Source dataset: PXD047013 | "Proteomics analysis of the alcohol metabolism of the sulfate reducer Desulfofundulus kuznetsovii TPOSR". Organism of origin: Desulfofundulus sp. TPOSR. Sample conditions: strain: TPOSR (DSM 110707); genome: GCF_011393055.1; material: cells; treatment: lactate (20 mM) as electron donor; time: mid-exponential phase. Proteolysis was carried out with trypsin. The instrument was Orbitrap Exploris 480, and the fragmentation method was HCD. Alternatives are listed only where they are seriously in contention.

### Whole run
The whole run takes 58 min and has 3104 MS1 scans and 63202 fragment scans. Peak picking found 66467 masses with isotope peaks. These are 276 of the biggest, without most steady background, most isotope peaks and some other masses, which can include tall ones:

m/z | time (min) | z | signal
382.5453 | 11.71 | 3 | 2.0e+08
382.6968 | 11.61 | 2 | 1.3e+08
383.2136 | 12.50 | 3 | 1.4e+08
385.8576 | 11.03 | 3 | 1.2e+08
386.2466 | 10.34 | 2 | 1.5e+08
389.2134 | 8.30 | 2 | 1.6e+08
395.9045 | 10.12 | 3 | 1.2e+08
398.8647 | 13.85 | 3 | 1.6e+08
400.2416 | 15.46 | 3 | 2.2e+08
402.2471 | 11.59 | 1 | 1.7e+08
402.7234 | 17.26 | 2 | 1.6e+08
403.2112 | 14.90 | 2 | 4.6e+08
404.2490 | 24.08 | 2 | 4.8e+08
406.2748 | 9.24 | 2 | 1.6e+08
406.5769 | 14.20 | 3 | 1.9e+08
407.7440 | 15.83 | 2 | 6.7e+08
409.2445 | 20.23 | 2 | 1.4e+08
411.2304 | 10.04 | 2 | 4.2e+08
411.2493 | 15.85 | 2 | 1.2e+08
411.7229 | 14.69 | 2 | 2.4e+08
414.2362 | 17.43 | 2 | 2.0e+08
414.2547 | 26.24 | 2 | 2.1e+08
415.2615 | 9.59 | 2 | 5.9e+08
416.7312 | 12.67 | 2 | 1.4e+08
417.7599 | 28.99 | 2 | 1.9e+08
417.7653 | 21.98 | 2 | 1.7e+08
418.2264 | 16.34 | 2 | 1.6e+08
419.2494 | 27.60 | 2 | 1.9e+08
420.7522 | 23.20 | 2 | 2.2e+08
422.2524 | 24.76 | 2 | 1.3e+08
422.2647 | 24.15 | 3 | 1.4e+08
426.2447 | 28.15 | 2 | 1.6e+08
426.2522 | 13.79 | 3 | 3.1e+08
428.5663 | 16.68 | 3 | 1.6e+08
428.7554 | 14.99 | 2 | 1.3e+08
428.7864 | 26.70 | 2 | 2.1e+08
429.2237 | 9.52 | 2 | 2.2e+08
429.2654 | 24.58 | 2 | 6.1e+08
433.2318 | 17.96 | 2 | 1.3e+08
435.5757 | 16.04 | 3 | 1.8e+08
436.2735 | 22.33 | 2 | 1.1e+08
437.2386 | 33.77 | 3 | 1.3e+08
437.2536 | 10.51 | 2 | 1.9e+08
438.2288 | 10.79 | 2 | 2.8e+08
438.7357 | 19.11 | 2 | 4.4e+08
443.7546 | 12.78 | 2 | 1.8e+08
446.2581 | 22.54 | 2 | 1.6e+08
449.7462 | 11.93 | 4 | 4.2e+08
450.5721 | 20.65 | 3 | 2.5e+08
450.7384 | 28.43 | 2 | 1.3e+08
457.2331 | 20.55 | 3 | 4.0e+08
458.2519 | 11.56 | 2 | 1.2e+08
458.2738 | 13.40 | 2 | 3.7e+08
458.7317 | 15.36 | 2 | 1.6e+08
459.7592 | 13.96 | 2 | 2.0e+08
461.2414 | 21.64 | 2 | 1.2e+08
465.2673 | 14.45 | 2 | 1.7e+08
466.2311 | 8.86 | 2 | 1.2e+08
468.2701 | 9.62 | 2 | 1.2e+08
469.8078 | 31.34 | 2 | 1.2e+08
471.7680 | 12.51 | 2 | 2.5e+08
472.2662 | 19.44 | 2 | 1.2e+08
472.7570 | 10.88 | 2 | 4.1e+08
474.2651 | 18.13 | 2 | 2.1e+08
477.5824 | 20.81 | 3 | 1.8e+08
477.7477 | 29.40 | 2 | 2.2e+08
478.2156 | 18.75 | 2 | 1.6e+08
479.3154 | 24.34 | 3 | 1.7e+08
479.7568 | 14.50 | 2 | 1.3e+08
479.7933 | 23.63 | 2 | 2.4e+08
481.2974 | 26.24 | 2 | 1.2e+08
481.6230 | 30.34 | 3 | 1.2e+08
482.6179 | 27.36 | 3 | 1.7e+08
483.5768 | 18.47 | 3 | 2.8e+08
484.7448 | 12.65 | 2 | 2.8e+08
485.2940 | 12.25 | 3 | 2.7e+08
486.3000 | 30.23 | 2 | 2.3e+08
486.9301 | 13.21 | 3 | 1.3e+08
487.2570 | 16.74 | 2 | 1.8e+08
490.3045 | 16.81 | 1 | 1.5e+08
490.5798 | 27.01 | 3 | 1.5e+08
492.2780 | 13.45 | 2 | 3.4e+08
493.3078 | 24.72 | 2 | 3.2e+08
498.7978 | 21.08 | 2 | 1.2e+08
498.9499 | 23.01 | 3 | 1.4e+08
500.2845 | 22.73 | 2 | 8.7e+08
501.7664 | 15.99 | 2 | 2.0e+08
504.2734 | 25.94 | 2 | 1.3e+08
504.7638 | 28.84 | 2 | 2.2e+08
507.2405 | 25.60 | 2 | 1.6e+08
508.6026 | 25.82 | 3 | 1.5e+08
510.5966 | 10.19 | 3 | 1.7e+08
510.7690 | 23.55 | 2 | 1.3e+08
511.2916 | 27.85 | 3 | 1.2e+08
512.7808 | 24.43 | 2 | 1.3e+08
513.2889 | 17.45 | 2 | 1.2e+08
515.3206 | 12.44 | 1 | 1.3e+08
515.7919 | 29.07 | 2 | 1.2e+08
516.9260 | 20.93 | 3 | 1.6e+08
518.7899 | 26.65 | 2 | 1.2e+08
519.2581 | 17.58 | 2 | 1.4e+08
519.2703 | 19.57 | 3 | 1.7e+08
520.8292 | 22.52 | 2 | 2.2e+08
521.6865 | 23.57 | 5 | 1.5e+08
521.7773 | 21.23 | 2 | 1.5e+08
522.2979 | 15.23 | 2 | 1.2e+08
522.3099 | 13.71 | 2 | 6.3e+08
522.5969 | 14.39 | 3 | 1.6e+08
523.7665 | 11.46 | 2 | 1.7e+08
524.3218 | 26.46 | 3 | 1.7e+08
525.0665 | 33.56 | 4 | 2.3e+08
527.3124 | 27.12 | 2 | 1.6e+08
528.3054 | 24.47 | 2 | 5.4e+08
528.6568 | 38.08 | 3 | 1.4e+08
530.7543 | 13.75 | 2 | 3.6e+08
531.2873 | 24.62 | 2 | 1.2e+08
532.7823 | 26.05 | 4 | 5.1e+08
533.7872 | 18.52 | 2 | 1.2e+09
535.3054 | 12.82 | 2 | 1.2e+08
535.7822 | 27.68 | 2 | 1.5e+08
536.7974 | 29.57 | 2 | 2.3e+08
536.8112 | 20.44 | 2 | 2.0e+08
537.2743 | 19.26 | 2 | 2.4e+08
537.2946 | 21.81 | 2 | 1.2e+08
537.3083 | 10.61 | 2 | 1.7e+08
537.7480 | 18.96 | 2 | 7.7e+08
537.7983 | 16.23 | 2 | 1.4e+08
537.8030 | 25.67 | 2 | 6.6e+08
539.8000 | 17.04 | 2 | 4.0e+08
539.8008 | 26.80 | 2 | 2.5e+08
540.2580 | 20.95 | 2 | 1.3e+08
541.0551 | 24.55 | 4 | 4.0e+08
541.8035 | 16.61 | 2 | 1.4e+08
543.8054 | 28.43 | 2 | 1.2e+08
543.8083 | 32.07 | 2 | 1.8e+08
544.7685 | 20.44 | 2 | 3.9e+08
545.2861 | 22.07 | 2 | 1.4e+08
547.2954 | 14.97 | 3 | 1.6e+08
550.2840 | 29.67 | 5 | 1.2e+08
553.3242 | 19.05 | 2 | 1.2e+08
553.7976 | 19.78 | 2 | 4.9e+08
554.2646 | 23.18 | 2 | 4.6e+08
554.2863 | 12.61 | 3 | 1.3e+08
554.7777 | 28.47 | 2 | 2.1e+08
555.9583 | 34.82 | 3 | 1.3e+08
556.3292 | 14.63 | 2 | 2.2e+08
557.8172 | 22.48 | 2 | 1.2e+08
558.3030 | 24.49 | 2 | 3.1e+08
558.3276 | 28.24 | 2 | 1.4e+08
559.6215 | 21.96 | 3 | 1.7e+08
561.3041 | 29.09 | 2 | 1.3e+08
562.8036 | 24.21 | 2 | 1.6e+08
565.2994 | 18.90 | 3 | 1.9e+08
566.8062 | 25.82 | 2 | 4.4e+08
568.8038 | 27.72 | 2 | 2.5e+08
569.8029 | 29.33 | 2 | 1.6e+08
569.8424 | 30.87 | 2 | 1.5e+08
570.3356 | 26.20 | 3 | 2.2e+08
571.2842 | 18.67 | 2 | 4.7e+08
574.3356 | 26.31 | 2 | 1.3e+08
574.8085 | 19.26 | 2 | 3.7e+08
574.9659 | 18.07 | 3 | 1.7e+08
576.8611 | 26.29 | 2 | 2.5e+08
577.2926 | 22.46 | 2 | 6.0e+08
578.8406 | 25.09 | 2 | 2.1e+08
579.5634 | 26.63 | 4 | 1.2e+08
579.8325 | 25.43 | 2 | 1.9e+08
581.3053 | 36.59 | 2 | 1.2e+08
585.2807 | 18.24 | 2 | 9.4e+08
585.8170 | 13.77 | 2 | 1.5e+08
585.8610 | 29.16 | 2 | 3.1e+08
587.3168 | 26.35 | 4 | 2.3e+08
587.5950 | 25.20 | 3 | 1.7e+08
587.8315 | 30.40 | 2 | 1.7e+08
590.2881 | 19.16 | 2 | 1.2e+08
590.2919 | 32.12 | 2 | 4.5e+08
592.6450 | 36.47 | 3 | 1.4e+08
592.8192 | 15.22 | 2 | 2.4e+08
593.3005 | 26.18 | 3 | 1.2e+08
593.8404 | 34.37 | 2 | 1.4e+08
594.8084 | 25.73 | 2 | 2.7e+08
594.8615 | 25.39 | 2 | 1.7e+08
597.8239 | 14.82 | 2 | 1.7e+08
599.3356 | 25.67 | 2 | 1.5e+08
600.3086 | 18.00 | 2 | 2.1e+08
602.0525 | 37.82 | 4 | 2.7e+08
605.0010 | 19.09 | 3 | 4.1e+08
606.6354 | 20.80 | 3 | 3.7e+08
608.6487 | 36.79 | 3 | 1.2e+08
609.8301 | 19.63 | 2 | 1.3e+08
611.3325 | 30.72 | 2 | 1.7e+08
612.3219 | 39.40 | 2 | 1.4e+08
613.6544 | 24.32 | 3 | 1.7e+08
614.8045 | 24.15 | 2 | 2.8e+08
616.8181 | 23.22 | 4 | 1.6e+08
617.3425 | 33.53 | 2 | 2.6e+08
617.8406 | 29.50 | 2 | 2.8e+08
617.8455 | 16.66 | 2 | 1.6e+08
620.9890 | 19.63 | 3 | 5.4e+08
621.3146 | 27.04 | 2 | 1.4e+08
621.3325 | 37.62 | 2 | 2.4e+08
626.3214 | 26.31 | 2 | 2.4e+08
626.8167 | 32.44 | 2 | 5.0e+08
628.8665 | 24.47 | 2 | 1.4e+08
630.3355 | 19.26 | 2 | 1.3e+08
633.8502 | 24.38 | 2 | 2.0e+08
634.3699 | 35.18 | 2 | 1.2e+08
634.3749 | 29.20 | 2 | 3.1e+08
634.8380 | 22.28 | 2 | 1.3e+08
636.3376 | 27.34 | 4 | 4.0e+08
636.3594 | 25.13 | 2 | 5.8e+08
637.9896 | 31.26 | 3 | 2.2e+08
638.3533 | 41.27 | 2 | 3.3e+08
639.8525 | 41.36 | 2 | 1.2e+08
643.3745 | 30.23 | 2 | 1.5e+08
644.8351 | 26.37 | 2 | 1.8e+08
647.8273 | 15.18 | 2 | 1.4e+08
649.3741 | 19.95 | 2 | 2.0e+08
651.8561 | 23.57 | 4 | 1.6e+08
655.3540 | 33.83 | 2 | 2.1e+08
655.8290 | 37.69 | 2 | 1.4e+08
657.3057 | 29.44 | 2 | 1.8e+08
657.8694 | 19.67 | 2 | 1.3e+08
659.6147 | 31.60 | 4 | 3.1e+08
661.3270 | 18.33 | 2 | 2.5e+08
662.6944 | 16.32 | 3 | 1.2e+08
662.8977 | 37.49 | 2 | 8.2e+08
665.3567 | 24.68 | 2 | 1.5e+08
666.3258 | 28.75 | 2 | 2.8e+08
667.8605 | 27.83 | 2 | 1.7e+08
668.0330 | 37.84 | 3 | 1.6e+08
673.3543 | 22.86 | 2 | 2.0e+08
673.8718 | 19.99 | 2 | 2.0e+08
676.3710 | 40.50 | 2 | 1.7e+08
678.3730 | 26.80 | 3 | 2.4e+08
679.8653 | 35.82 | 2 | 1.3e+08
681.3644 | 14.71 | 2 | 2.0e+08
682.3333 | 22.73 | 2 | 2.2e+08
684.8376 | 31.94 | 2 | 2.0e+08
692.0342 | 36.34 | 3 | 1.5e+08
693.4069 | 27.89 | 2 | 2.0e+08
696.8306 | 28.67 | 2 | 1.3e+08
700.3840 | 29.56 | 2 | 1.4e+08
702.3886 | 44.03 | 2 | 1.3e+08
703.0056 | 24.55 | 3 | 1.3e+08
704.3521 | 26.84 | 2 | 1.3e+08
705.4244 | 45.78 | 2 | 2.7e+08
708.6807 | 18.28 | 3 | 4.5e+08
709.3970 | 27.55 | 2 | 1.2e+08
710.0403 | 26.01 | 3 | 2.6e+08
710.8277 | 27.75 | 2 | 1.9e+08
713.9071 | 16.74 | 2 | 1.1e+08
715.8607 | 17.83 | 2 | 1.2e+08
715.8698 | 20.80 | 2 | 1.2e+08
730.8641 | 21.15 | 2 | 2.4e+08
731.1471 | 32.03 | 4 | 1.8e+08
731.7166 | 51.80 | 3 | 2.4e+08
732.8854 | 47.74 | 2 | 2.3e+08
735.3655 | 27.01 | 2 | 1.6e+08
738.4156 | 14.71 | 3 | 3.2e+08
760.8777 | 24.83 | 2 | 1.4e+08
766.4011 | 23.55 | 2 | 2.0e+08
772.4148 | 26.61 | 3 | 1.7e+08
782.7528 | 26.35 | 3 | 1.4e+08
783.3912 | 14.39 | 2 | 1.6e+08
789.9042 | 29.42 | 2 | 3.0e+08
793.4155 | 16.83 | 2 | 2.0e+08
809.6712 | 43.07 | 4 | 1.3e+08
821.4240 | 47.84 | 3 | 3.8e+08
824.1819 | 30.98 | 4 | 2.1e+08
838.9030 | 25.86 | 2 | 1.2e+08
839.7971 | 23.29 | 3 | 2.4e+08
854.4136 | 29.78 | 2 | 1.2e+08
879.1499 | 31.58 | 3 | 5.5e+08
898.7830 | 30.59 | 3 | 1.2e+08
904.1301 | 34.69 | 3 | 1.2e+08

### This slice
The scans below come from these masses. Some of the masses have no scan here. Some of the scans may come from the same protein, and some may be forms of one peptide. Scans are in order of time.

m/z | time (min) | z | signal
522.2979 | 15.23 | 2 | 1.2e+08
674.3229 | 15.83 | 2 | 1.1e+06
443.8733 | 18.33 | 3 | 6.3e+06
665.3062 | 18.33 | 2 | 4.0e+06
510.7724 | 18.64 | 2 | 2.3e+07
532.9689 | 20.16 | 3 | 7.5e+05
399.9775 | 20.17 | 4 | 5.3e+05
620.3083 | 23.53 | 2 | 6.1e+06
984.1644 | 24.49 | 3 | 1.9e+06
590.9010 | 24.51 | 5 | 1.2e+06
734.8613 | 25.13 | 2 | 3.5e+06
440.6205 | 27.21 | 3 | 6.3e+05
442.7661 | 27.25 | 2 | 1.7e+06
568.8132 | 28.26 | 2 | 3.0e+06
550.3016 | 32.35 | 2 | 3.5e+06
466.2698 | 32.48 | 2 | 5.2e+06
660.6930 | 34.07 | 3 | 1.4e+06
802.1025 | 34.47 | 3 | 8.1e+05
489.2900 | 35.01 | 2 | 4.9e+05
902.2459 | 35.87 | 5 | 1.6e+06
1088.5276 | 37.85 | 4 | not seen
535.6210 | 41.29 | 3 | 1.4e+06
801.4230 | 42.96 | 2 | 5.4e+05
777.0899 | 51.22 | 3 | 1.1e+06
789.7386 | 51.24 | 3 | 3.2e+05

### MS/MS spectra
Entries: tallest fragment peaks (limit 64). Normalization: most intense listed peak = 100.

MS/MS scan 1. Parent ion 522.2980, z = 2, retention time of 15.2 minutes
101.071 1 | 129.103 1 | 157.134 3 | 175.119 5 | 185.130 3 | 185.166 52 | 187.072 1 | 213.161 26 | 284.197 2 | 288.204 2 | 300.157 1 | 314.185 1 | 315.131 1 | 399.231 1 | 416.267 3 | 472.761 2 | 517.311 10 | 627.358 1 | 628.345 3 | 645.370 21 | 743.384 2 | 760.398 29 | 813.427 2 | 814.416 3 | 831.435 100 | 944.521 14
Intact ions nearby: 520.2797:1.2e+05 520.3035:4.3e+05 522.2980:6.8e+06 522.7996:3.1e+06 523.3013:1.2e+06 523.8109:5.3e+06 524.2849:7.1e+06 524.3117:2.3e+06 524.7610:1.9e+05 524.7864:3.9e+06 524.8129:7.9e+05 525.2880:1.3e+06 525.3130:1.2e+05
Putative IDs:
#1 VLADQTQIR (high)
Matched peaks:
y1: 175.119
y2: 288.204
y3: 416.267
y4: 517.311
y5: 645.370
y6: 760.398
y7: 831.435
y8: 944.521
y8++: 472.761
b2: 213.161
b3: 284.197
y5-H2O: 627.358
y5-NH3: 628.345
y5-H2O++: 314.185
y7-H2O: 813.427
y7-NH3: 814.416
a2: 185.166
int LA-CO: 157.134
int LA: 185.130
int AD: 187.072
int LAD: 300.157
int ADQ: 315.131
imm Q: 101.071

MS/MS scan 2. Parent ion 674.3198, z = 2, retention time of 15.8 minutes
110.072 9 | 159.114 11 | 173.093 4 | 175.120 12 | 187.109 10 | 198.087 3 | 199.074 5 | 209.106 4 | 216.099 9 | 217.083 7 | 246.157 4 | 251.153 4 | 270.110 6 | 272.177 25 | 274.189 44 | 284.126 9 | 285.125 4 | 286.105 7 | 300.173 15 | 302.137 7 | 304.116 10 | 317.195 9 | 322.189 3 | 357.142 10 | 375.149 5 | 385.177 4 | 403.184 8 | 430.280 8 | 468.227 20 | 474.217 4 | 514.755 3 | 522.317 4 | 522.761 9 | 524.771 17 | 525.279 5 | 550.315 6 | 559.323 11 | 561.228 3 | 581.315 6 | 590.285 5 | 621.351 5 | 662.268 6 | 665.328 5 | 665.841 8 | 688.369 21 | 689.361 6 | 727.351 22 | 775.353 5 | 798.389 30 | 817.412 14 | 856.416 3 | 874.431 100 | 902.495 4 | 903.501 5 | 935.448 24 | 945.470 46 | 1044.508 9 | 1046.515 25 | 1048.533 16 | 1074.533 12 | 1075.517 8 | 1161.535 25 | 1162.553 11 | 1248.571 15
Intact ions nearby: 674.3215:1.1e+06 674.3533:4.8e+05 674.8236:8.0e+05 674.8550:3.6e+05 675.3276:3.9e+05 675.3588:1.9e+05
Putative IDs:
#1 VSDTAGEEEIAAR (fairly high)
Matched peaks:
y1: 175.120
y2: 246.157
y3: 317.195
y4: 430.280
y5: 559.323
y6: 688.369
y7: 817.412
y8: 874.431
y9: 945.470
y10: 1046.515
y11: 1161.535
y12: 1248.571
b2: 187.109
b3: 302.137
b4: 403.184
b5: 474.217
y3-NH3: 300.173
y8-H2O: 856.416
y10-H2O++: 514.755
b3-H2O: 284.126
b4-H2O: 385.177
a2: 159.114
p-H2O++: 665.328
int TA: 173.093
int DT-H2O: 199.074
int DT: 217.083
int SDT-H2O: 286.105
int SDT: 304.116

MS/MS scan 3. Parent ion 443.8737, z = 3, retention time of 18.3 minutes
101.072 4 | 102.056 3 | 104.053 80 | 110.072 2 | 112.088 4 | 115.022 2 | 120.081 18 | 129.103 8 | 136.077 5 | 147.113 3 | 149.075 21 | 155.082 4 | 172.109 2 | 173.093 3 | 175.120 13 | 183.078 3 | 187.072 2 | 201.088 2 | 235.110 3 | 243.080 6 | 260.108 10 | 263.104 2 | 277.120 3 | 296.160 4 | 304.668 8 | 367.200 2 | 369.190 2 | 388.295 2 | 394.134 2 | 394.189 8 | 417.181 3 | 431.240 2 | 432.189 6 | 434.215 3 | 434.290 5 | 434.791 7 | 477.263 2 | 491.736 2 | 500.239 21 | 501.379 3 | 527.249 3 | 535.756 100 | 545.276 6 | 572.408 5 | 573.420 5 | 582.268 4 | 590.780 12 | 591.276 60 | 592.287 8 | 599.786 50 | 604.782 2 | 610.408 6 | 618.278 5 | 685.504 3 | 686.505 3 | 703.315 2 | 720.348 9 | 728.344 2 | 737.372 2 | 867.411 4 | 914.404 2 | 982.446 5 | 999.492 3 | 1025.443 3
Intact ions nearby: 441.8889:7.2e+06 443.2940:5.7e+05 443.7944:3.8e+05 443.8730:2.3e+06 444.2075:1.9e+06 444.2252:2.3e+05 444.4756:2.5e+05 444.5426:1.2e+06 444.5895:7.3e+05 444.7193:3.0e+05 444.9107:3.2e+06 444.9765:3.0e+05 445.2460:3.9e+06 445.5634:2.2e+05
Putative IDs:
#1 MQADFENYRR (high)
Matched peaks:
y1: 175.120
y4++: 304.668
y5: 737.372
y5++: 369.190
y7++: 500.239
y8++: 535.756
y9++: 599.786
b2: 260.108
y3-NH3: 477.263
y5-NH3: 720.348
y6-NH3: 867.411
y6-NH3++: 434.215
y7-NH3: 982.446
y8-NH3++: 527.249
y9-H2O++: 590.780
y9-NH3++: 591.276
b2-NH3: 243.080
int AD: 187.072
int DF-CO: 235.110
int DF: 263.104
int FE: 277.120
imm Q: 101.072
imm E: 102.056
imm M: 104.053
imm R-NH3: 112.088
imm F: 120.081
imm Y: 136.077

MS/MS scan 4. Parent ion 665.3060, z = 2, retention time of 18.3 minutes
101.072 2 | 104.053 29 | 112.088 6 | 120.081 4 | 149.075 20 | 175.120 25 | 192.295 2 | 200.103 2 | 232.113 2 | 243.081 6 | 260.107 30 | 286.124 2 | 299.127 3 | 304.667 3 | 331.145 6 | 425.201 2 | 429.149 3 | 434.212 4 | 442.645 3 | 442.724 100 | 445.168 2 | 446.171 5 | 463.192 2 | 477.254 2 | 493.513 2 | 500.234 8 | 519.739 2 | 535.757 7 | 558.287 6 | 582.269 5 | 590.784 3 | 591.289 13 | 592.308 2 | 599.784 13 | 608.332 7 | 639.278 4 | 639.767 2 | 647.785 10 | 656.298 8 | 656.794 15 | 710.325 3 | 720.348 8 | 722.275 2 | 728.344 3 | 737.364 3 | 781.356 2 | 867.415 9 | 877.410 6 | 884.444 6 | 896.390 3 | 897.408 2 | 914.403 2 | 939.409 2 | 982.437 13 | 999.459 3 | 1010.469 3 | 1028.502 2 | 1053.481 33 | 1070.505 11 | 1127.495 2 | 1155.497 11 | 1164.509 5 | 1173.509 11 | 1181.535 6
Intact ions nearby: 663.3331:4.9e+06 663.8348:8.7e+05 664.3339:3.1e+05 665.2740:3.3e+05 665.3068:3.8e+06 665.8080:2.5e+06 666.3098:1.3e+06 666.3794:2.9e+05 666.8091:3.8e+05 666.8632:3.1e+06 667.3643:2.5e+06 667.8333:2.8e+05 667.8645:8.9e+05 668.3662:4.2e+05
The same neutral mass as scan 3, at another charge and at about the same time. Shared peaks include that scan's b2, y1, y5, y7++, y8++ and y9++.
Putative IDs:
#1 MQADFENYRR (high)
Matched peaks:
y1: 175.120
y4: 608.332
y5: 737.364
y6: 884.444
y6++: 442.724
y7: 999.459
y7++: 500.234
y8: 1070.505
y8++: 535.757
y9++: 599.784
b2: 260.107
b3: 331.145
b4: 446.171
b6: 722.275
b9: 1155.497
y3-NH3: 477.254
y4-NH3: 591.289
y5-NH3: 720.348
y6-NH3: 867.415
y6-NH3++: 434.212
y7-NH3: 982.437
y8-NH3: 1053.481
y9-NH3: 1181.535
y9-H2O++: 590.784
b2-NH3: 243.081
b4-NH3: 429.149
a2: 232.113
a9: 1127.495
p-H2O++: 656.298
p-NH3++: 656.794
int QA: 200.103
imm Q: 101.072
imm M: 104.053
imm R-NH3: 112.088
imm F: 120.081

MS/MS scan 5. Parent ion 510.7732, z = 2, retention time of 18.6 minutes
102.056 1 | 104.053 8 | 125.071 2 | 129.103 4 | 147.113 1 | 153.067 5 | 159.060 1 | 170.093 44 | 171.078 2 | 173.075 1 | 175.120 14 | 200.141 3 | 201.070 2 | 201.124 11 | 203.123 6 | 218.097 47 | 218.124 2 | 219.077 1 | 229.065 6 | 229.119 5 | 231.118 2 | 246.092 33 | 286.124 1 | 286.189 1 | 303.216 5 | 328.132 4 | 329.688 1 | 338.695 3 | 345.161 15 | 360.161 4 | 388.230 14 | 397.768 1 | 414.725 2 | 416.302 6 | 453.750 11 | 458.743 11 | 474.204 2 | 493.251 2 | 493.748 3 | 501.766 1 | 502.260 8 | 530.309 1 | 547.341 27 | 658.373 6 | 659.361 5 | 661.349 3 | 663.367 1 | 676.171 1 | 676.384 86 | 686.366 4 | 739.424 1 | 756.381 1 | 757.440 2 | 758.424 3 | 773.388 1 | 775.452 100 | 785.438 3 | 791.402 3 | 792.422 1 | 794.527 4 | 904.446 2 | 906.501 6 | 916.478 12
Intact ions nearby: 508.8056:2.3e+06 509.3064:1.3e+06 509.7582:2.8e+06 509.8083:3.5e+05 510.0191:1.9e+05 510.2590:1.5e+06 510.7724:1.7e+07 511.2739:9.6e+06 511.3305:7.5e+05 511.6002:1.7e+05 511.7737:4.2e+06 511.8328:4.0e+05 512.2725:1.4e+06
Putative IDs:
#1 NMVEMIKR (high)
Matched peaks:
y1: 175.120
y2: 303.216
y3: 416.302
y4: 547.341
y5: 676.384
y5++: 338.695
y6: 775.452
y6++: 388.230
y7: 906.501
y7++: 453.750
b2: 246.092
b3: 345.161
b4: 474.204
y2-NH3: 286.189
y4-NH3: 530.309
y5-H2O: 658.373
y5-NH3: 659.361
y5-H2O++: 329.688
y6-H2O: 757.440
y6-NH3: 758.424
b2-NH3: 229.065
b3-NH3: 328.132
a2: 218.097
p-H2O++: 501.766
p-NH3++: 502.260
int VE-CO: 201.124
int MV-CO: 203.123
int VE: 229.119
int MV: 231.118
int MVE: 360.161
imm E: 102.056
imm M: 104.053

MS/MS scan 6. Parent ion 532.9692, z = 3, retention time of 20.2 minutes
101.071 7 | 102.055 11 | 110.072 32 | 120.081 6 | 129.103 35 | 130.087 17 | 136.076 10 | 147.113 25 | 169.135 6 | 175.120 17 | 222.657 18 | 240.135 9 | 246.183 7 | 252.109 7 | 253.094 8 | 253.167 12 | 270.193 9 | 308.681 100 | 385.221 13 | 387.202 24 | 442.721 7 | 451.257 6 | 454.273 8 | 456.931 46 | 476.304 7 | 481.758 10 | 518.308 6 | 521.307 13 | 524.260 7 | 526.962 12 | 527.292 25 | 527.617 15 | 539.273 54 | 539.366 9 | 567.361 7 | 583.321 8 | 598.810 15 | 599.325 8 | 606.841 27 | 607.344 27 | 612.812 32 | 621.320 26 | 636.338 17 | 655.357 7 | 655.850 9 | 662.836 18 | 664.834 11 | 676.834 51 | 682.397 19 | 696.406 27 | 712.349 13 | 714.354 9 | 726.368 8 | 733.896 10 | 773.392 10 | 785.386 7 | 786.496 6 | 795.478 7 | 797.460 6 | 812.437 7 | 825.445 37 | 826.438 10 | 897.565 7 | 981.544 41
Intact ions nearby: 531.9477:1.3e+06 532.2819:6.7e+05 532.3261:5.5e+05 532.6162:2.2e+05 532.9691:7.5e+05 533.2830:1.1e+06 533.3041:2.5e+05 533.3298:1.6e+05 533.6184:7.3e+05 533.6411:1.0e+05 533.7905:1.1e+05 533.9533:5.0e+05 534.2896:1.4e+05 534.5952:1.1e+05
Putative IDs:
#1 LDRPTVLADGDRLR (high)
Matched peaks:
y1: 175.120
y3++: 222.657
y5++: 308.681
y11++: 606.841
y12+++: 456.931
b3: 385.221
b5: 583.321
b6: 682.397
b7: 795.478
b9: 981.544
b12++: 655.357
y2-H2O: 270.193
y5-NH3: 599.325
y6-NH3: 714.354
y7-NH3: 785.386
y13-NH3++: 733.896
p-H2O+++: 526.962
p-NH3+++: 527.292
y11++ 13C: 607.344

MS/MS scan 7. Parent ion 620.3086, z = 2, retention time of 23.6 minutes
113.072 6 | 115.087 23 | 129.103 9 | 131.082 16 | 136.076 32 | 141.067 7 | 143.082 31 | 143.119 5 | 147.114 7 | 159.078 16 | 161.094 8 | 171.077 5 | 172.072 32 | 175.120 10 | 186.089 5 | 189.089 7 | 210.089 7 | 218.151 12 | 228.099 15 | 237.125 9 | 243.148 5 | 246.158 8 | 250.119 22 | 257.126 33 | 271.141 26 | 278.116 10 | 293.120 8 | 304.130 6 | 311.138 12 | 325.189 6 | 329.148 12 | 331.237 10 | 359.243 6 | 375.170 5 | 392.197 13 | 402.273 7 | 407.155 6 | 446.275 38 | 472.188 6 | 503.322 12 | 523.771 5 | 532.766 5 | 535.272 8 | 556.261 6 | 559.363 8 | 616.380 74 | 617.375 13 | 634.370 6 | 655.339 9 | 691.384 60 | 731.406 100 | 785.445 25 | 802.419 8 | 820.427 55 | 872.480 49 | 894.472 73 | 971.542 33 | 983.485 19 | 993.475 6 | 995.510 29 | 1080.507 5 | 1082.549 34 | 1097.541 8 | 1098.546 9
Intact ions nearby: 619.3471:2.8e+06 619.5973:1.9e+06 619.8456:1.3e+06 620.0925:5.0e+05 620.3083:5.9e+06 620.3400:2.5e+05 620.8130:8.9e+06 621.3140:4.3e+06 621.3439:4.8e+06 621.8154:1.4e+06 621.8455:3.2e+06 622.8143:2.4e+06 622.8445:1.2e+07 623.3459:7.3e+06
Putative IDs:
#1 AANYEGMTALAK (high)
Matched peaks:
y1: 147.114
y2: 218.151
y3: 331.237
y4: 402.273
y5: 503.322
y7: 691.384
y8: 820.427
y9: 983.485
y10: 1097.541
b2: 143.082
b3: 257.126
y1-H2O: 129.103
y8-H2O: 802.419
y10-NH3: 1080.507
a2: 115.087
int NYE: 407.155
imm Y: 136.076
y10 13C: 1098.546

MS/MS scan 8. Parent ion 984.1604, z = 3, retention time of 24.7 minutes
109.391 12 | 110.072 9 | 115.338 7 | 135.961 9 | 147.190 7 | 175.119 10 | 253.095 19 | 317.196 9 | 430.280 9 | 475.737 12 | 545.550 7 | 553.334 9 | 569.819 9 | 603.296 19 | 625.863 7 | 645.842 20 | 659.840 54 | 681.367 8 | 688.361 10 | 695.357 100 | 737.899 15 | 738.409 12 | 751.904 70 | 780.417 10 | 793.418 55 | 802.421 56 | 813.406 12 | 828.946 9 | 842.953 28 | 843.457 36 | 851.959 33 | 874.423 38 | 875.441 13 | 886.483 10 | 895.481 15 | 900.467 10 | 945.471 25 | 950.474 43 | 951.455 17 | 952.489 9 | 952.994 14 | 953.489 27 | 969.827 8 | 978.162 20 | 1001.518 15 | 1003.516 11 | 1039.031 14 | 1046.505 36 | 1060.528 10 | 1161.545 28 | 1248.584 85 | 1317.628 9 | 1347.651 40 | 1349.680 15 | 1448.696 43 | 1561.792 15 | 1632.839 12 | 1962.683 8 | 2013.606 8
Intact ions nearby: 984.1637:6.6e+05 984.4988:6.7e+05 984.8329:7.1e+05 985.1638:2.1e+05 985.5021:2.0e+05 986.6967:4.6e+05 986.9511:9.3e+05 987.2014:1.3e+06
Relative to scan 2, this peptide measures about 1602.83 Da heavier. Recurring here: scan 2's y3, y4, y6, y8, y9, y10, y11 and y12.
Putative IDs:
#1 HDKRFEHPTGIAITVSDTAGEEEIAAR (high)
Matched peaks:
y1: 175.119
y3: 317.196
y4: 430.280
y6: 688.361
y8: 874.423
y9: 945.471
y10: 1046.505
y11: 1161.545
y12: 1248.584
y13: 1347.651
y14: 1448.696
y15: 1561.792
y16: 1632.839
y19++: 952.489
y25++: 1349.680
b2: 253.095
b6: 813.406
b7: 950.474
b7++: 475.737
b10++: 603.296
b11++: 659.840
b12++: 695.357
b13++: 751.904
b14++: 802.421
b15++: 851.959
b16++: 895.481
b17++: 952.994
b18++: 1003.516
b19++: 1039.031
b24++: 1317.628
y21-H2O++: 1060.528
b14-H2O++: 793.418
b15-H2O++: 842.953
b15-NH3++: 843.457
b16-H2O++: 886.483
p-H2O+++: 978.162
int PTGIAI: 553.334
imm H: 110.072
b17++ 13C: 953.489

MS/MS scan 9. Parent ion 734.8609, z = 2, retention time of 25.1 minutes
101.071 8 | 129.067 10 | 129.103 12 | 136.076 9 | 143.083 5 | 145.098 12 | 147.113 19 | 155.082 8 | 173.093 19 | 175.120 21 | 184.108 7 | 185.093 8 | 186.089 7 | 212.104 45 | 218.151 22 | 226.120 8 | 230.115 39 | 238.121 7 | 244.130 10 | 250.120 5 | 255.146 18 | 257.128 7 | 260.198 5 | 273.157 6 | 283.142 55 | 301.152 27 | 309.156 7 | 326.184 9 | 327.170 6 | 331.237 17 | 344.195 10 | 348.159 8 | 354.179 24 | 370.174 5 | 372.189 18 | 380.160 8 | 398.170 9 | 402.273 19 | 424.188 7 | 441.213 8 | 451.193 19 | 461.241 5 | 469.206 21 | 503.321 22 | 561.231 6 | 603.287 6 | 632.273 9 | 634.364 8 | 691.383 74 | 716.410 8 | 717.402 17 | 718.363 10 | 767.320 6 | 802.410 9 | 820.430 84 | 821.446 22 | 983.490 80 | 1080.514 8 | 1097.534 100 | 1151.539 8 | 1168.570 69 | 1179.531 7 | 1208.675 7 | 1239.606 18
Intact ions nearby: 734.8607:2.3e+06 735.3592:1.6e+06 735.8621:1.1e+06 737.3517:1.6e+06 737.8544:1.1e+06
Compared with scan 7, the neutral mass is about 229.10 Da heavier. Shared peaks include scan 7's y2, y3, y4, y5, y7, y8, y9 and y10. Moved by the same mass: scan 7's b2 to 372.189 (b5 here).
Putative IDs:
#1 GATAANYEGMTALAK (high)
Matched peaks:
y1: 147.113
y2: 218.151
y3: 331.237
y4: 402.273
y5: 503.321
y6: 634.364
y7: 691.383
y8: 820.430
y9: 983.490
y10: 1097.534
y11: 1168.570
y12: 1239.606
b2: 129.067
b3: 230.115
b4: 301.152
b5: 372.189
y1-H2O: 129.103
y8-H2O: 802.410
y10-NH3: 1080.514
y11-NH3: 1151.539
b3-H2O: 212.104
b4-H2O: 283.142
b5-H2O: 354.179
b6-NH3: 469.206
b7-NH3: 632.273
a2: 101.071
a4: 273.157
a5: 344.195
int AA: 143.083
int AT-CO: 145.098
int AT-H2O: 155.082
int AT: 173.093
int AN: 186.089
int ATA-H2O: 226.120
int ATA: 244.130
int AAN: 257.128
imm Y: 136.076

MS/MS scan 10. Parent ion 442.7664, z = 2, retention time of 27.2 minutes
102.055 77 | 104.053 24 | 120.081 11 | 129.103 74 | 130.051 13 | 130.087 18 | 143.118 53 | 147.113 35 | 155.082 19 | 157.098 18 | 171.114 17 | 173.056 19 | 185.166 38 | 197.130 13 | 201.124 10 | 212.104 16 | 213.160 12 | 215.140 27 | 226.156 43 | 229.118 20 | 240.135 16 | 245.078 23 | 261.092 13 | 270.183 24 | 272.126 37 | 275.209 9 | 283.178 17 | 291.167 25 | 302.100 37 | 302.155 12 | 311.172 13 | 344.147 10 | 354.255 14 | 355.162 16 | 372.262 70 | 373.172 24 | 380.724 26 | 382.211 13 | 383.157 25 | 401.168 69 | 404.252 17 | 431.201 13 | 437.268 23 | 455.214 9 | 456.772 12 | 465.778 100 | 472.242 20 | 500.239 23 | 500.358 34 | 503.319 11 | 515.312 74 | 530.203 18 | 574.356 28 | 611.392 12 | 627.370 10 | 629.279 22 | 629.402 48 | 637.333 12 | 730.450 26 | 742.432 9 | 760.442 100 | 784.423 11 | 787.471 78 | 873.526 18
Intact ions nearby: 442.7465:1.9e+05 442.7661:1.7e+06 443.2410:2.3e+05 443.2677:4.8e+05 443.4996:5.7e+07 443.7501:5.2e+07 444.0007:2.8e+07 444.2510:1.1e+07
Putative IDs:
#1 PGGVAVLSGK (high)
Matched peaks:
y1: 147.113
y3: 291.167
y4: 404.252
y5: 503.319
y6: 574.356
y8: 730.450
y9: 787.471
b2: 155.082
b3: 212.104
b4: 311.172
b5: 382.211
y1-H2O: 129.103
y1-NH3: 130.087
a4: 283.178

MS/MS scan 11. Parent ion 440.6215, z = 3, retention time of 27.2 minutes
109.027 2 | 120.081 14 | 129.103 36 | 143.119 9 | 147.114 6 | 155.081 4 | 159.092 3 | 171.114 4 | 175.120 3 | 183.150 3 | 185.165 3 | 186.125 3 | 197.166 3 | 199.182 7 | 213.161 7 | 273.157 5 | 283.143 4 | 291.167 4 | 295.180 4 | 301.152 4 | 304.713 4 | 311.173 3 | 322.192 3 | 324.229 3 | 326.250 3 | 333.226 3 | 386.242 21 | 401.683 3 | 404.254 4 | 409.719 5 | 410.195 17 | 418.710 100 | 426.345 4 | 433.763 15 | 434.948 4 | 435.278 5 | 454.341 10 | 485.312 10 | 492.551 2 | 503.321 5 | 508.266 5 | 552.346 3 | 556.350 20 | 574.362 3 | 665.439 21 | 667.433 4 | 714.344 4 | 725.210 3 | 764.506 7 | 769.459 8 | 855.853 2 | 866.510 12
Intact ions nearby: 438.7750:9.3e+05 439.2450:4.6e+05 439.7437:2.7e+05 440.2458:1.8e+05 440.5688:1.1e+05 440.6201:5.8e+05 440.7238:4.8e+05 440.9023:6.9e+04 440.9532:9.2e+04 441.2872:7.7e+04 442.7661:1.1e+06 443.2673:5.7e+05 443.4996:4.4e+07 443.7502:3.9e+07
Putative IDs: unknown

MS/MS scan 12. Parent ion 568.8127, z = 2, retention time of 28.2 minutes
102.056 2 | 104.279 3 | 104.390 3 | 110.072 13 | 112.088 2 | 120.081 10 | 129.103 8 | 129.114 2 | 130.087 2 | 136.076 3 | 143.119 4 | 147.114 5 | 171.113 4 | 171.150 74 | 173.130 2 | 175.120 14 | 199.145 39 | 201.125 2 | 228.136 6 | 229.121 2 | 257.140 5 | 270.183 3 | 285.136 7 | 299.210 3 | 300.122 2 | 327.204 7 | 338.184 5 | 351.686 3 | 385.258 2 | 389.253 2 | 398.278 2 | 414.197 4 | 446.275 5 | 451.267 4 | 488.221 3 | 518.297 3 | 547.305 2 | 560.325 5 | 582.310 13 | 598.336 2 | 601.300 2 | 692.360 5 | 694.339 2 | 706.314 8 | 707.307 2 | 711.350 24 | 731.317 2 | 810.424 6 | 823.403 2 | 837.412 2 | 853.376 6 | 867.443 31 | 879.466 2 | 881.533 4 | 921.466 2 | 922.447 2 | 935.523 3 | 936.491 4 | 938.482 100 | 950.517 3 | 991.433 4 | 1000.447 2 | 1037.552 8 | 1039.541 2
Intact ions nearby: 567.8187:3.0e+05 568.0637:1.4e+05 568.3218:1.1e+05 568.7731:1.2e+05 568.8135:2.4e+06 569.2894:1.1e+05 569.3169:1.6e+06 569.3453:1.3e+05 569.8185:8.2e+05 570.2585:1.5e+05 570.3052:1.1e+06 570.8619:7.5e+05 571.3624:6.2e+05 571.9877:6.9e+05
Putative IDs:
#1 VVAGVEMIYR (high)
Matched peaks:
y1: 175.120
y2: 338.184
y3: 451.267
y4: 582.310
y5: 711.350
y6: 810.424
y7: 867.443
y8: 938.482
y9: 1037.552
b2: 199.145
b3: 270.183
b4: 327.204
a2: 171.150
a4: 299.210
int VA-CO: 143.119
int VA: 171.113
int VE-CO: 201.125
int VAG: 228.136
int VE: 229.121
imm E: 102.056
imm R-NH3: 112.088
imm R: 129.114
imm Y: 136.076

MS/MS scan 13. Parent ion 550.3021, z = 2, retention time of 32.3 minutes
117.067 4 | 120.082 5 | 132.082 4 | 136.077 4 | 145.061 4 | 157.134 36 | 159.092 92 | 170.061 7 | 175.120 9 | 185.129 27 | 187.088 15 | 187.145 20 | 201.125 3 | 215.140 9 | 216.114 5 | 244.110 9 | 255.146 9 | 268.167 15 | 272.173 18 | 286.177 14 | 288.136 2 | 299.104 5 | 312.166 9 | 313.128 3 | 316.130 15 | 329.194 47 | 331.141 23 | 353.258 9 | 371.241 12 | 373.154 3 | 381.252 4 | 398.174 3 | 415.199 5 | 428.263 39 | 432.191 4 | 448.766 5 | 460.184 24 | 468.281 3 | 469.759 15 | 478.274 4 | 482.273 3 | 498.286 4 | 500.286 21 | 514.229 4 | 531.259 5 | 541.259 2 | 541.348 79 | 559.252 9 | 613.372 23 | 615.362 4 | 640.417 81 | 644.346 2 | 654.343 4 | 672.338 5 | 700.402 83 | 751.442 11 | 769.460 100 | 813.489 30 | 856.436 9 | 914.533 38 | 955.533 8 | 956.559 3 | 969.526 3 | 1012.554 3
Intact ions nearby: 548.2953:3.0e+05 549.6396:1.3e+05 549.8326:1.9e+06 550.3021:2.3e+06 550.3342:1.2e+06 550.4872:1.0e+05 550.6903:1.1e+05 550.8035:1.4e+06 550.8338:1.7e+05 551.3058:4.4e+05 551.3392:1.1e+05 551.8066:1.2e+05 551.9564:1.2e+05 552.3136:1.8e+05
Putative IDs:
#1 SGWEVLVGPR (high)
Matched peaks:
y1: 175.120
y2: 272.173
y3: 329.194
y4: 428.263
y5: 541.348
y6: 640.417
y7: 769.460
y8: 955.533
y8++: 478.274
y9: 1012.554
b2: 145.061
b3: 331.141
b4: 460.184
b5: 559.252
b6: 672.338
y2-NH3: 255.146
y3-NH3: 312.166
y7-H2O: 751.442
y8-NH3++: 469.759
b3-H2O: 313.128
a2: 117.067
a4: 432.191
a5: 531.259
a6: 644.346
int GW-CO: 216.114
int GW: 244.110
int WE-CO: 288.136
int WE: 316.130
int GWE: 373.154
int WEV: 415.199
imm W: 159.092

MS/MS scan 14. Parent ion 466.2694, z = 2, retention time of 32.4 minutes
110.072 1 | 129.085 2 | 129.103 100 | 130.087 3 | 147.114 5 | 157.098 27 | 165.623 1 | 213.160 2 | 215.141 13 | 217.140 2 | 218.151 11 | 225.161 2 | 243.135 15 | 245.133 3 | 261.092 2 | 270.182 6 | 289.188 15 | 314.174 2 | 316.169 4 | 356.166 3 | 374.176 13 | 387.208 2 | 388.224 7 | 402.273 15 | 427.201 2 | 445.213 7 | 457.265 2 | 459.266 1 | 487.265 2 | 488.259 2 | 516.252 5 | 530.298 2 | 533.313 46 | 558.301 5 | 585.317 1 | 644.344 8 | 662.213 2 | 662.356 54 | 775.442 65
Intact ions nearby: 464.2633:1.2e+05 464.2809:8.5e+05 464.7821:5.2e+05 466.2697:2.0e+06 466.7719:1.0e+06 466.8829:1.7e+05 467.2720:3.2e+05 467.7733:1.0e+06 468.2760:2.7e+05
Putative IDs: no peptide assigned

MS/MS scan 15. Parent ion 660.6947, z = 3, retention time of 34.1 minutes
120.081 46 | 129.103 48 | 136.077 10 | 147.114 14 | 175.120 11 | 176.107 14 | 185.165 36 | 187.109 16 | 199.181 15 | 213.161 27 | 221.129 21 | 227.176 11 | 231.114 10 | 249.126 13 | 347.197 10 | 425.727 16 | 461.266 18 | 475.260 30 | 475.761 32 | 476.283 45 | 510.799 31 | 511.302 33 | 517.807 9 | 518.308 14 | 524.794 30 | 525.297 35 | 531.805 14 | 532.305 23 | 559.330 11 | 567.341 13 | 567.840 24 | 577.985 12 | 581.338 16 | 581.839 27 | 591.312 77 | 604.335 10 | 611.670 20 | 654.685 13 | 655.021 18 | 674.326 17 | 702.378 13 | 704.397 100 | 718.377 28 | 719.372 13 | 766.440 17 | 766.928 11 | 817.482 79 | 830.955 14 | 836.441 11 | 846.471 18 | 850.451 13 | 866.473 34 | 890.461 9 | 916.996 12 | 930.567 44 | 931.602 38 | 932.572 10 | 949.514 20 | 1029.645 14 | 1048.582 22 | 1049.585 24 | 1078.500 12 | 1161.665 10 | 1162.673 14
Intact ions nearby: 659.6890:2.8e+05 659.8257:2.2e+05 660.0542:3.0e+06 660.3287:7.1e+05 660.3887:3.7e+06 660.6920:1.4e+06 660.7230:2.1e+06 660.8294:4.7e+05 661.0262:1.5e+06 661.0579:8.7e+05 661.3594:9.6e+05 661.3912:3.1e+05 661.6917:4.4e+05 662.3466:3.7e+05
Putative IDs:
#1 FTAEKIAEMLKNSGIAEK (fairly high)
Matched peaks:
y1: 147.114
y3: 347.197
y6: 604.335
y7: 718.377
y8: 846.471
y13++: 702.378
y14++: 766.440
y15++: 830.955
y16++: 866.473
y16+++: 577.985
y17++: 916.996
y17+++: 611.670
b2: 249.126
b8: 890.461
y1-H2O: 129.103
b2-H2O: 231.114
a2: 221.129
p-H2O+++: 654.685
p-NH3+++: 655.021
imm F: 120.081

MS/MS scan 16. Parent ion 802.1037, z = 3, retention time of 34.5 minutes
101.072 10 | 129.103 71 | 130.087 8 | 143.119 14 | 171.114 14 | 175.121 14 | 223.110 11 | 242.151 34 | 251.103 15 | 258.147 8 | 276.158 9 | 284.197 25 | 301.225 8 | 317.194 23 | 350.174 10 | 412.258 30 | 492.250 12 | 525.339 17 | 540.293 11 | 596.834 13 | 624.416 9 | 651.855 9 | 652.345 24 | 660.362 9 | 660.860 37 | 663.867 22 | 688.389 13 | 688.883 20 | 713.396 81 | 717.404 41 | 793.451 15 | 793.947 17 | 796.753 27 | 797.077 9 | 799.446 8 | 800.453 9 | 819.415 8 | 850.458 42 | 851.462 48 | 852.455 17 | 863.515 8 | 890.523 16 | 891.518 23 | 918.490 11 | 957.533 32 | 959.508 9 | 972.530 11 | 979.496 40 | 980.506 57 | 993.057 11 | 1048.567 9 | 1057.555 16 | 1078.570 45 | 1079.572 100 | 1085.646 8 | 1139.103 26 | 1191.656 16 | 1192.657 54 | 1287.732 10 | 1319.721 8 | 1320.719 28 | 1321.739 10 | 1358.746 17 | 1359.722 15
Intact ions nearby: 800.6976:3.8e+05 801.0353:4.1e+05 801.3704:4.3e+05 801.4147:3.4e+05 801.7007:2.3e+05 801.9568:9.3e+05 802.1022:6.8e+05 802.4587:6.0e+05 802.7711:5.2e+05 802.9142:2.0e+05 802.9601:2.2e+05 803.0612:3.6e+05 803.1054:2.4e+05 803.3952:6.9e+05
Putative IDs:
#1 KYEAPM[Oxidation]VVKGAD[Methyl]LNGLAELVEK (very low)
#2 KYEAPM[Oxidation]VVK[Methyl]GADLNGLAELVEK (very low)
The peaks do not settle the modification site.
Matched peaks (first sequence):
y2: 276.158
y6: 688.389
y9: 972.530
b4: 492.250
y1-H2O: 129.103
y1-NH3: 130.087
y2-H2O: 258.147
y20-NH3++: 1048.567

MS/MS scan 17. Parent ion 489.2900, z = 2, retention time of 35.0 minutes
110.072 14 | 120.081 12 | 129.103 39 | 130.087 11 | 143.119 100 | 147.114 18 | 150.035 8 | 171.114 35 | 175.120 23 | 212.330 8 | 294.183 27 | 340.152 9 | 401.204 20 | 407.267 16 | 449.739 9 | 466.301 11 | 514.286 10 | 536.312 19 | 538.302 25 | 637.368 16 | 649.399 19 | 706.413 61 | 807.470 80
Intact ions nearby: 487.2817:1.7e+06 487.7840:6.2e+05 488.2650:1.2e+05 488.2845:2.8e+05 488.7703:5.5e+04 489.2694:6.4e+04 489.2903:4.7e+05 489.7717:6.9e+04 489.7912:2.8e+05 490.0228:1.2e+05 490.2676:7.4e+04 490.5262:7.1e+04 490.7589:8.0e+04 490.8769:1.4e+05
Putative IDs:
#1 GLTGLEIFK (high)
Matched peaks:
y1: 147.114
y2: 294.183
y3: 407.267
y4: 536.312
y5: 649.399
y6: 706.413
y7: 807.470
b2: 171.114
y1-H2O: 129.103
y1-NH3: 130.087
a2: 143.119
int TGLE: 401.204
imm F: 120.081

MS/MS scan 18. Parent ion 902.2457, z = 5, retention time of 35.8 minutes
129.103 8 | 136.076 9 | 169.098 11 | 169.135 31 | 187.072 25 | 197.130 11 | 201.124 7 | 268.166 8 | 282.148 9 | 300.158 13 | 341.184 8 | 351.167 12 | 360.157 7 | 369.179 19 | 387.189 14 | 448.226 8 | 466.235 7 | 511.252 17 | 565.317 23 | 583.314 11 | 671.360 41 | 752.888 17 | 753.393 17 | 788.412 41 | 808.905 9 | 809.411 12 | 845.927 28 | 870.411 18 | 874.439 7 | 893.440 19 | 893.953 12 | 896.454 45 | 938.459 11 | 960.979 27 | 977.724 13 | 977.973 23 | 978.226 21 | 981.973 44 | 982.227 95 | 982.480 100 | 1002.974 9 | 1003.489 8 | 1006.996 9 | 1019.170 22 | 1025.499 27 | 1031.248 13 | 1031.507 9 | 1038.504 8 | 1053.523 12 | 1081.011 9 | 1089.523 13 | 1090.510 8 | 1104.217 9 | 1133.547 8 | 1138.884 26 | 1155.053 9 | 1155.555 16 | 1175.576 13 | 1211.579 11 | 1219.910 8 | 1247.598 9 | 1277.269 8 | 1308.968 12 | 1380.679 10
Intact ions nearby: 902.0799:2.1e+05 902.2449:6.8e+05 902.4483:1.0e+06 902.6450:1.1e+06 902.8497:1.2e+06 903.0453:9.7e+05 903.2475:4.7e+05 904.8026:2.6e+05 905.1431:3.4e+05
Putative IDs:
#1 EGLSPVPAVNEPFDPAKHEAIMQEETDAYPDNTVIEELRR (fairly high)
Matched peaks:
y9++: 565.317
y11++: 671.360
y12++: 752.888
y13++: 788.412
y14++: 845.927
y15++: 896.454
y16++: 960.979
y17++: 1025.499
y18++: 1089.523
y19++: 1155.053
y20++: 1211.579
y26+++: 1019.170
y29+++: 1138.884
y31+++: 1219.910
y34+++: 1308.968
b2: 187.072
b3: 300.158
b4: 387.189
b6: 583.314
y18-NH3++: 1081.011
b3-H2O: 282.148
b4-H2O: 369.179
b5-H2O: 466.235
int PA: 169.098
int PV-CO: 169.135
int PV: 197.130
int LS: 201.124
int VPA: 268.166
int PFD: 360.157
int PAVNE: 511.252
imm Y: 136.076
y12++ 13C: 753.393
y19++ 13C: 1155.555

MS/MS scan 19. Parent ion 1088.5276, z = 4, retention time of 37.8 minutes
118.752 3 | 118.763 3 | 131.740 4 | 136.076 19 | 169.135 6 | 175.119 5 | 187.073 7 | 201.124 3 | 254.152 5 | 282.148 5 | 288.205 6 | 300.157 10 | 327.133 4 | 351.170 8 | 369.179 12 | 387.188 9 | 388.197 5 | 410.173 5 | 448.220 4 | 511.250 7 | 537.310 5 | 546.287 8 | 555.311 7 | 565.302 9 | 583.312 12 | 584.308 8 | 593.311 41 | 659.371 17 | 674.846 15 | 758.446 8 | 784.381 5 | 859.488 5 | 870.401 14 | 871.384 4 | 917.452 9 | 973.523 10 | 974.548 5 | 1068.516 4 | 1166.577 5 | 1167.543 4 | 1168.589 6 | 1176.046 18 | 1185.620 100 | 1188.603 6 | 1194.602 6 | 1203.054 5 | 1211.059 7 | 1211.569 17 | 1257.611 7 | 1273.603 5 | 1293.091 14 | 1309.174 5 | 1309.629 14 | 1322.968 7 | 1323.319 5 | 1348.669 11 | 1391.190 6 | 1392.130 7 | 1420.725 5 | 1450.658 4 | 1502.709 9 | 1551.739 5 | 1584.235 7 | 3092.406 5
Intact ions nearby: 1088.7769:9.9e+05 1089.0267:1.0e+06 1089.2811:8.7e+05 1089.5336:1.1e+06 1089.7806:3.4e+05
Against scan 18, the neutral mass is about 156.11 Da lighter. Recurring here: scan 18's b2, b3, b4 and b6. Moved by the same mass, divided by the ion's charge: that scan's y11++ to 593.311 (y10++ here), y12++ to 674.846 (y11++ here).
Putative IDs:
#1 EGLSPVPAVNEPFDPAKHEAIMQEETDAYPDNTVIEELR (fairly high)
Matched peaks:
y1: 175.119
y2: 288.205
y4: 546.287
y5: 659.371
y6: 758.446
y7: 859.488
y8: 973.523
y10: 1185.620
y10++: 593.311
y11: 1348.669
y11++: 674.846
b2: 187.073
b3: 300.157
b4: 387.188
b6: 583.312
y10-NH3: 1168.589
y10-H2O++: 584.308
y22-H2O++: 1293.091
b3-H2O: 282.148
b4-H2O: 369.179
b6-H2O: 565.302
int LS: 201.124
int PDN: 327.133
int PAVNE: 511.250
imm Y: 136.076

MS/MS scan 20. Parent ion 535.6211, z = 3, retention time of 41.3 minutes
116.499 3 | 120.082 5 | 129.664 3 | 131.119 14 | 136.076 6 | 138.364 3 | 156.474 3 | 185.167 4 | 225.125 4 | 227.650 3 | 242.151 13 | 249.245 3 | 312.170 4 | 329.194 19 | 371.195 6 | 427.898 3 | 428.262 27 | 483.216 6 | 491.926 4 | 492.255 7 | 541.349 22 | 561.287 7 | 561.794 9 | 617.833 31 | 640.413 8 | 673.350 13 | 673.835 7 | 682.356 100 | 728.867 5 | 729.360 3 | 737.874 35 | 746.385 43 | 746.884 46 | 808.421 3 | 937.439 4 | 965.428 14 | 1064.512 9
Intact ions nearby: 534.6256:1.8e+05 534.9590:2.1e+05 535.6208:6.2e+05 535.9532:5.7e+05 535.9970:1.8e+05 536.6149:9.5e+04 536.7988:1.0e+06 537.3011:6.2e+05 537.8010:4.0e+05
Relative to scan 13, this peptide measures about 505.25 Da heavier. Recurring here: scan 13's y3, y4, y5 and y6. Moved by the same mass: that scan's b4 to 965.428 (b8 here), b5 to 1064.512 (b9 here).
Putative IDs:
#1 LQELSGWEVLVGPR and a sodium ion in place of a proton (+21.982 Da), position not fixed by the fragments (fairly high)
Matched peaks:
y3: 329.194
y4: 428.262
y5: 541.349
y6: 640.413
y10++: 561.287
y11++: 617.833
y12++: 682.356
y13++: 746.385
b2: 242.151
b3: 371.195
b8: 965.428
b9: 1064.512
y3-NH3: 312.170
y12-H2O++: 673.350
y12-NH3++: 673.835
y13-NH3++: 737.874
b2-NH3: 225.125
a8: 937.439
y13++ 13C: 746.884

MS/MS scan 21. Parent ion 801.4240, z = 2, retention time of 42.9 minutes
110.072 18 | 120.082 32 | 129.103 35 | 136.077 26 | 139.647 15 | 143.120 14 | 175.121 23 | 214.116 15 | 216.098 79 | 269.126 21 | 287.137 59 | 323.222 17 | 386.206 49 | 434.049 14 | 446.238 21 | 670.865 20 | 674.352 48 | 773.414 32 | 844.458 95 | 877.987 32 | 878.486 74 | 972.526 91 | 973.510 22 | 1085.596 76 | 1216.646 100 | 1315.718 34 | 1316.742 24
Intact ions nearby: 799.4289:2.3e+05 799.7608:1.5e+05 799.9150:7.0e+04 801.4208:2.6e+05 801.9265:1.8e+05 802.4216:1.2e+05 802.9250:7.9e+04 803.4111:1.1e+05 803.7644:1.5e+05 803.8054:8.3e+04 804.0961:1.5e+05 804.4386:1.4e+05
Putative IDs:
#1 NTAVMLQAVLDEAAR (high)
Matched peaks:
y1: 175.121
y4: 446.238
y6: 674.352
y7: 773.414
y8: 844.458
y9: 972.526
y10: 1085.596
y11: 1216.646
y12: 1315.718
b2: 216.098
b3: 287.137
b4: 386.206
b3-H2O: 269.126

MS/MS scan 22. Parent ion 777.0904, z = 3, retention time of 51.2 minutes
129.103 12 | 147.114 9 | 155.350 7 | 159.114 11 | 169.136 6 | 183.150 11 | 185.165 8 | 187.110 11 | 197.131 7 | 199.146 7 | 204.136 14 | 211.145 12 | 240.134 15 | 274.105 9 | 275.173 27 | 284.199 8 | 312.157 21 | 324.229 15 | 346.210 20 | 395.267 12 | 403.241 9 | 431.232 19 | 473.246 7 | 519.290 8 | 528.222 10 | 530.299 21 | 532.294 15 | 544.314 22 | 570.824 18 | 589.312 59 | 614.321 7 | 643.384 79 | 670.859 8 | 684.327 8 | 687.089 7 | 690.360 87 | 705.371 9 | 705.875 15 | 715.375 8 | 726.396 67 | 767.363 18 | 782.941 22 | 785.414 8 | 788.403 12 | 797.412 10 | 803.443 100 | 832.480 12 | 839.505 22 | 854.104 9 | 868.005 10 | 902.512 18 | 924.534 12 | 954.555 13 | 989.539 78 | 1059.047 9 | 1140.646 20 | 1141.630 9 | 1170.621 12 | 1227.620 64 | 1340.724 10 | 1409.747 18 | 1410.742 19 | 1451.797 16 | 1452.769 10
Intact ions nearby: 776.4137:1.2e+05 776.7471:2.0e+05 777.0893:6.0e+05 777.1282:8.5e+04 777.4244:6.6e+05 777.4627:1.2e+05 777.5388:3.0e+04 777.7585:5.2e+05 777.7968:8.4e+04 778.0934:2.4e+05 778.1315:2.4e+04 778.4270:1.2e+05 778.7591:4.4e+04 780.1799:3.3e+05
Putative IDs:
#1 VPGYILPVDTDGISVLTGWAAGK (high)
Matched peaks:
y1: 147.114
y2: 204.136
y3: 275.173
y4: 346.210
y5: 532.294
y6: 589.312
y7: 690.360
y8: 803.443
y9: 902.512
y10: 989.539
b2: 197.131
b5: 530.299
b6: 643.384
b8: 839.505
b11: 1170.621
b12: 1227.620
b13: 1340.724
y1-H2O: 129.103
y2-NH3: 187.110
y12-H2O: 1141.630
b14-H2O: 1409.747
a2: 169.136
int LP-CO: 183.150
int LP: 211.145
int TDG: 274.105
int PVD: 312.157
int ILP: 324.229
int PGYI: 431.232
int PGYIL: 544.314
b14-H2O 13C: 1410.742

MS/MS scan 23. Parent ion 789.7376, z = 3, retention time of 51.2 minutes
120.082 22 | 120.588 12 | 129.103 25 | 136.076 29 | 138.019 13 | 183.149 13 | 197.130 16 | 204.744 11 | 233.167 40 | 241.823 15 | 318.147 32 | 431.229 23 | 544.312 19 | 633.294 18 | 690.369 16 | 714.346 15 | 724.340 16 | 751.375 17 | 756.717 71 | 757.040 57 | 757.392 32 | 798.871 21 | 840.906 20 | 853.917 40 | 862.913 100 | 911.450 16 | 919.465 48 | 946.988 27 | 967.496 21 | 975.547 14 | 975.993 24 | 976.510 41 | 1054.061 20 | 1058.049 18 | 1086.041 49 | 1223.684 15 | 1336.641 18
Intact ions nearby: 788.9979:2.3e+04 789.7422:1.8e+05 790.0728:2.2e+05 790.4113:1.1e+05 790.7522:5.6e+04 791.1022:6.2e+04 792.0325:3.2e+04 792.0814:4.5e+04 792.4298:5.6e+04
Putative IDs:
#1 VPGYILPVDTDGISVLTGWAAGK with a calcium ion in place of two protons (+37.947 Da) (unlocalised) (low)
Matched peaks:
y7: 690.369
y17++: 862.913
y18++: 919.465
y19++: 975.993
y21++: 1086.041
y22+++: 756.717
b2: 197.130
y1-H2O: 129.103
y17-H2O++: 853.917
y19-NH3++: 967.496
int PGY: 318.147
int PGYI: 431.229
int PGYIL: 544.312
imm Y: 136.076

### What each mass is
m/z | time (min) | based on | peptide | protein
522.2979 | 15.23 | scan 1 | VLADQTQIR | CO-methylating acetyl-CoA synthase corrinoid iron-sulfur protein large subunit (A0A1M6DNA6)
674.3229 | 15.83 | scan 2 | VSDTAGEEEIAAR | CO-methylating acetyl-CoA synthase corrinoid iron-sulfur protein large subunit (A0A1M6DNA6)
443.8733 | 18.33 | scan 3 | MQADFENYRR | grpE
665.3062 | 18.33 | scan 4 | MQADFENYRR | grpE
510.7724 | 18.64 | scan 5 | NMVEMIKR | Flavodoxin family protein (A0A6N7ILK0)
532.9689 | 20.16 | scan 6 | LDRPTVLADGDRLR | Forkhead associated (FHA) domain, binds pSer, pThr, pTyr (A0A1M6BPF0)
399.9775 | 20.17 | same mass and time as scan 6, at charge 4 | LDRPTVLADGDRLR | Forkhead associated (FHA) domain, binds pSer, pThr, pTyr (A0A1M6BPF0)
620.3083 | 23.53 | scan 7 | AANYEGMTALAK | CO-methylating acetyl-CoA synthase corrinoid iron-sulfur protein large subunit (A0A1M6DNA6)
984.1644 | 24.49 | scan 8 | HDKRFEHPTGIAITVSDTAGEEEIAAR | CO-methylating acetyl-CoA synthase corrinoid iron-sulfur protein large subunit (A0A1M6DNA6)
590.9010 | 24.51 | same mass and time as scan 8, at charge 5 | HDKRFEHPTGIAITVSDTAGEEEIAAR | CO-methylating acetyl-CoA synthase corrinoid iron-sulfur protein large subunit (A0A1M6DNA6)
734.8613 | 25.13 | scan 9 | GATAANYEGMTALAK | CO-methylating acetyl-CoA synthase corrinoid iron-sulfur protein large subunit (A0A1M6DNA6)
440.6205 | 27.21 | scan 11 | no label | -
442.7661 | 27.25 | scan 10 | PGGVAVLSGK | CO-methylating acetyl-CoA synthase corrinoid iron-sulfur protein large subunit (A0A1M6DNA6)
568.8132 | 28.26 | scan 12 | VVAGVEMIYR | grpE
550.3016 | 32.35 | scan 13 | SGWEVLVGPR | CO-methylating acetyl-CoA synthase corrinoid iron-sulfur protein large subunit (A0A1M6DNA6)
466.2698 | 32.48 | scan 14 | no label | -
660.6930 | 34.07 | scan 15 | FTAEKIAEMLKNSGIAEK | CO-methylating acetyl-CoA synthase corrinoid iron-sulfur protein large subunit (A0A1M6DNA6)
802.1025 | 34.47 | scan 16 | KYEAPM[Oxidation]VVKGAD[Methyl]LNGLAELVEK (only a guess) | CO-methylating acetyl-CoA synthase corrinoid iron-sulfur protein large subunit (A0A1M6DNA6), if the peptide is right
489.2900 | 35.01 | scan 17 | GLTGLEIFK | CO-methylating acetyl-CoA synthase corrinoid iron-sulfur protein large subunit (A0A1M6DNA6)
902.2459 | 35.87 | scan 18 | EGLSPVPAVNEPFDPAKHEAIMQEETDAYPDNTVIEELRR | grpE
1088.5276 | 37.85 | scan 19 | EGLSPVPAVNEPFDPAKHEAIMQEETDAYPDNTVIEELR | grpE
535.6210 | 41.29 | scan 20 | LQELSGWEVLVGPR with a sodium ion in place of a proton (+21.982 Da); the site is not settled | CO-methylating acetyl-CoA synthase corrinoid iron-sulfur protein large subunit (A0A1M6DNA6)
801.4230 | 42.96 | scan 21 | NTAVMLQAVLDEAAR | a variant or close relative of Flavodoxin family protein (A0A6N7ILK0)
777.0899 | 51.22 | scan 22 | VPGYILPVDTDGISVLTGWAAGK | CO-methylating acetyl-CoA synthase corrinoid iron-sulfur protein large subunit (A0A1M6DNA6)
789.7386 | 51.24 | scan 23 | VPGYILPVDTDGISVLTGWAAGK plus a calcium ion in place of two protons (+37.947 Da), site not determined (only a guess) | CO-methylating acetyl-CoA synthase corrinoid iron-sulfur protein large subunit (A0A1M6DNA6), if the peptide is right

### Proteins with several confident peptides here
- Scans 1, 2, 7, 8, 9, 10, 13, 15, 17, 20 and 22: 11 peptides of CO-methylating acetyl-CoA synthase corrinoid iron-sulfur protein large subunit (SAMN02745219_00979, A0A1M6DNA6, Desulfofundulus thermosubterraneus). These scans cover residues 2-10, 84-110, 184-198, 241-249, 358-398 and 407-430 of its 445 residues. Scans 16 and 23 may belong here too.
- Scans 3, 4, 12, 18 and 19: 4 peptides of Protein GrpE (grpE, A0A1M6AB82, Desulfofundulus thermosubterraneus). These scans cover residues 85-94, 136-145 and 154-193 of its 244 residues.
- Scans 5 and 21: 2 peptides of Flavodoxin family protein (GFC01_00905, A0A6N7ILK0, Desulfofundulus thermobenzoicus) or of its close relatives.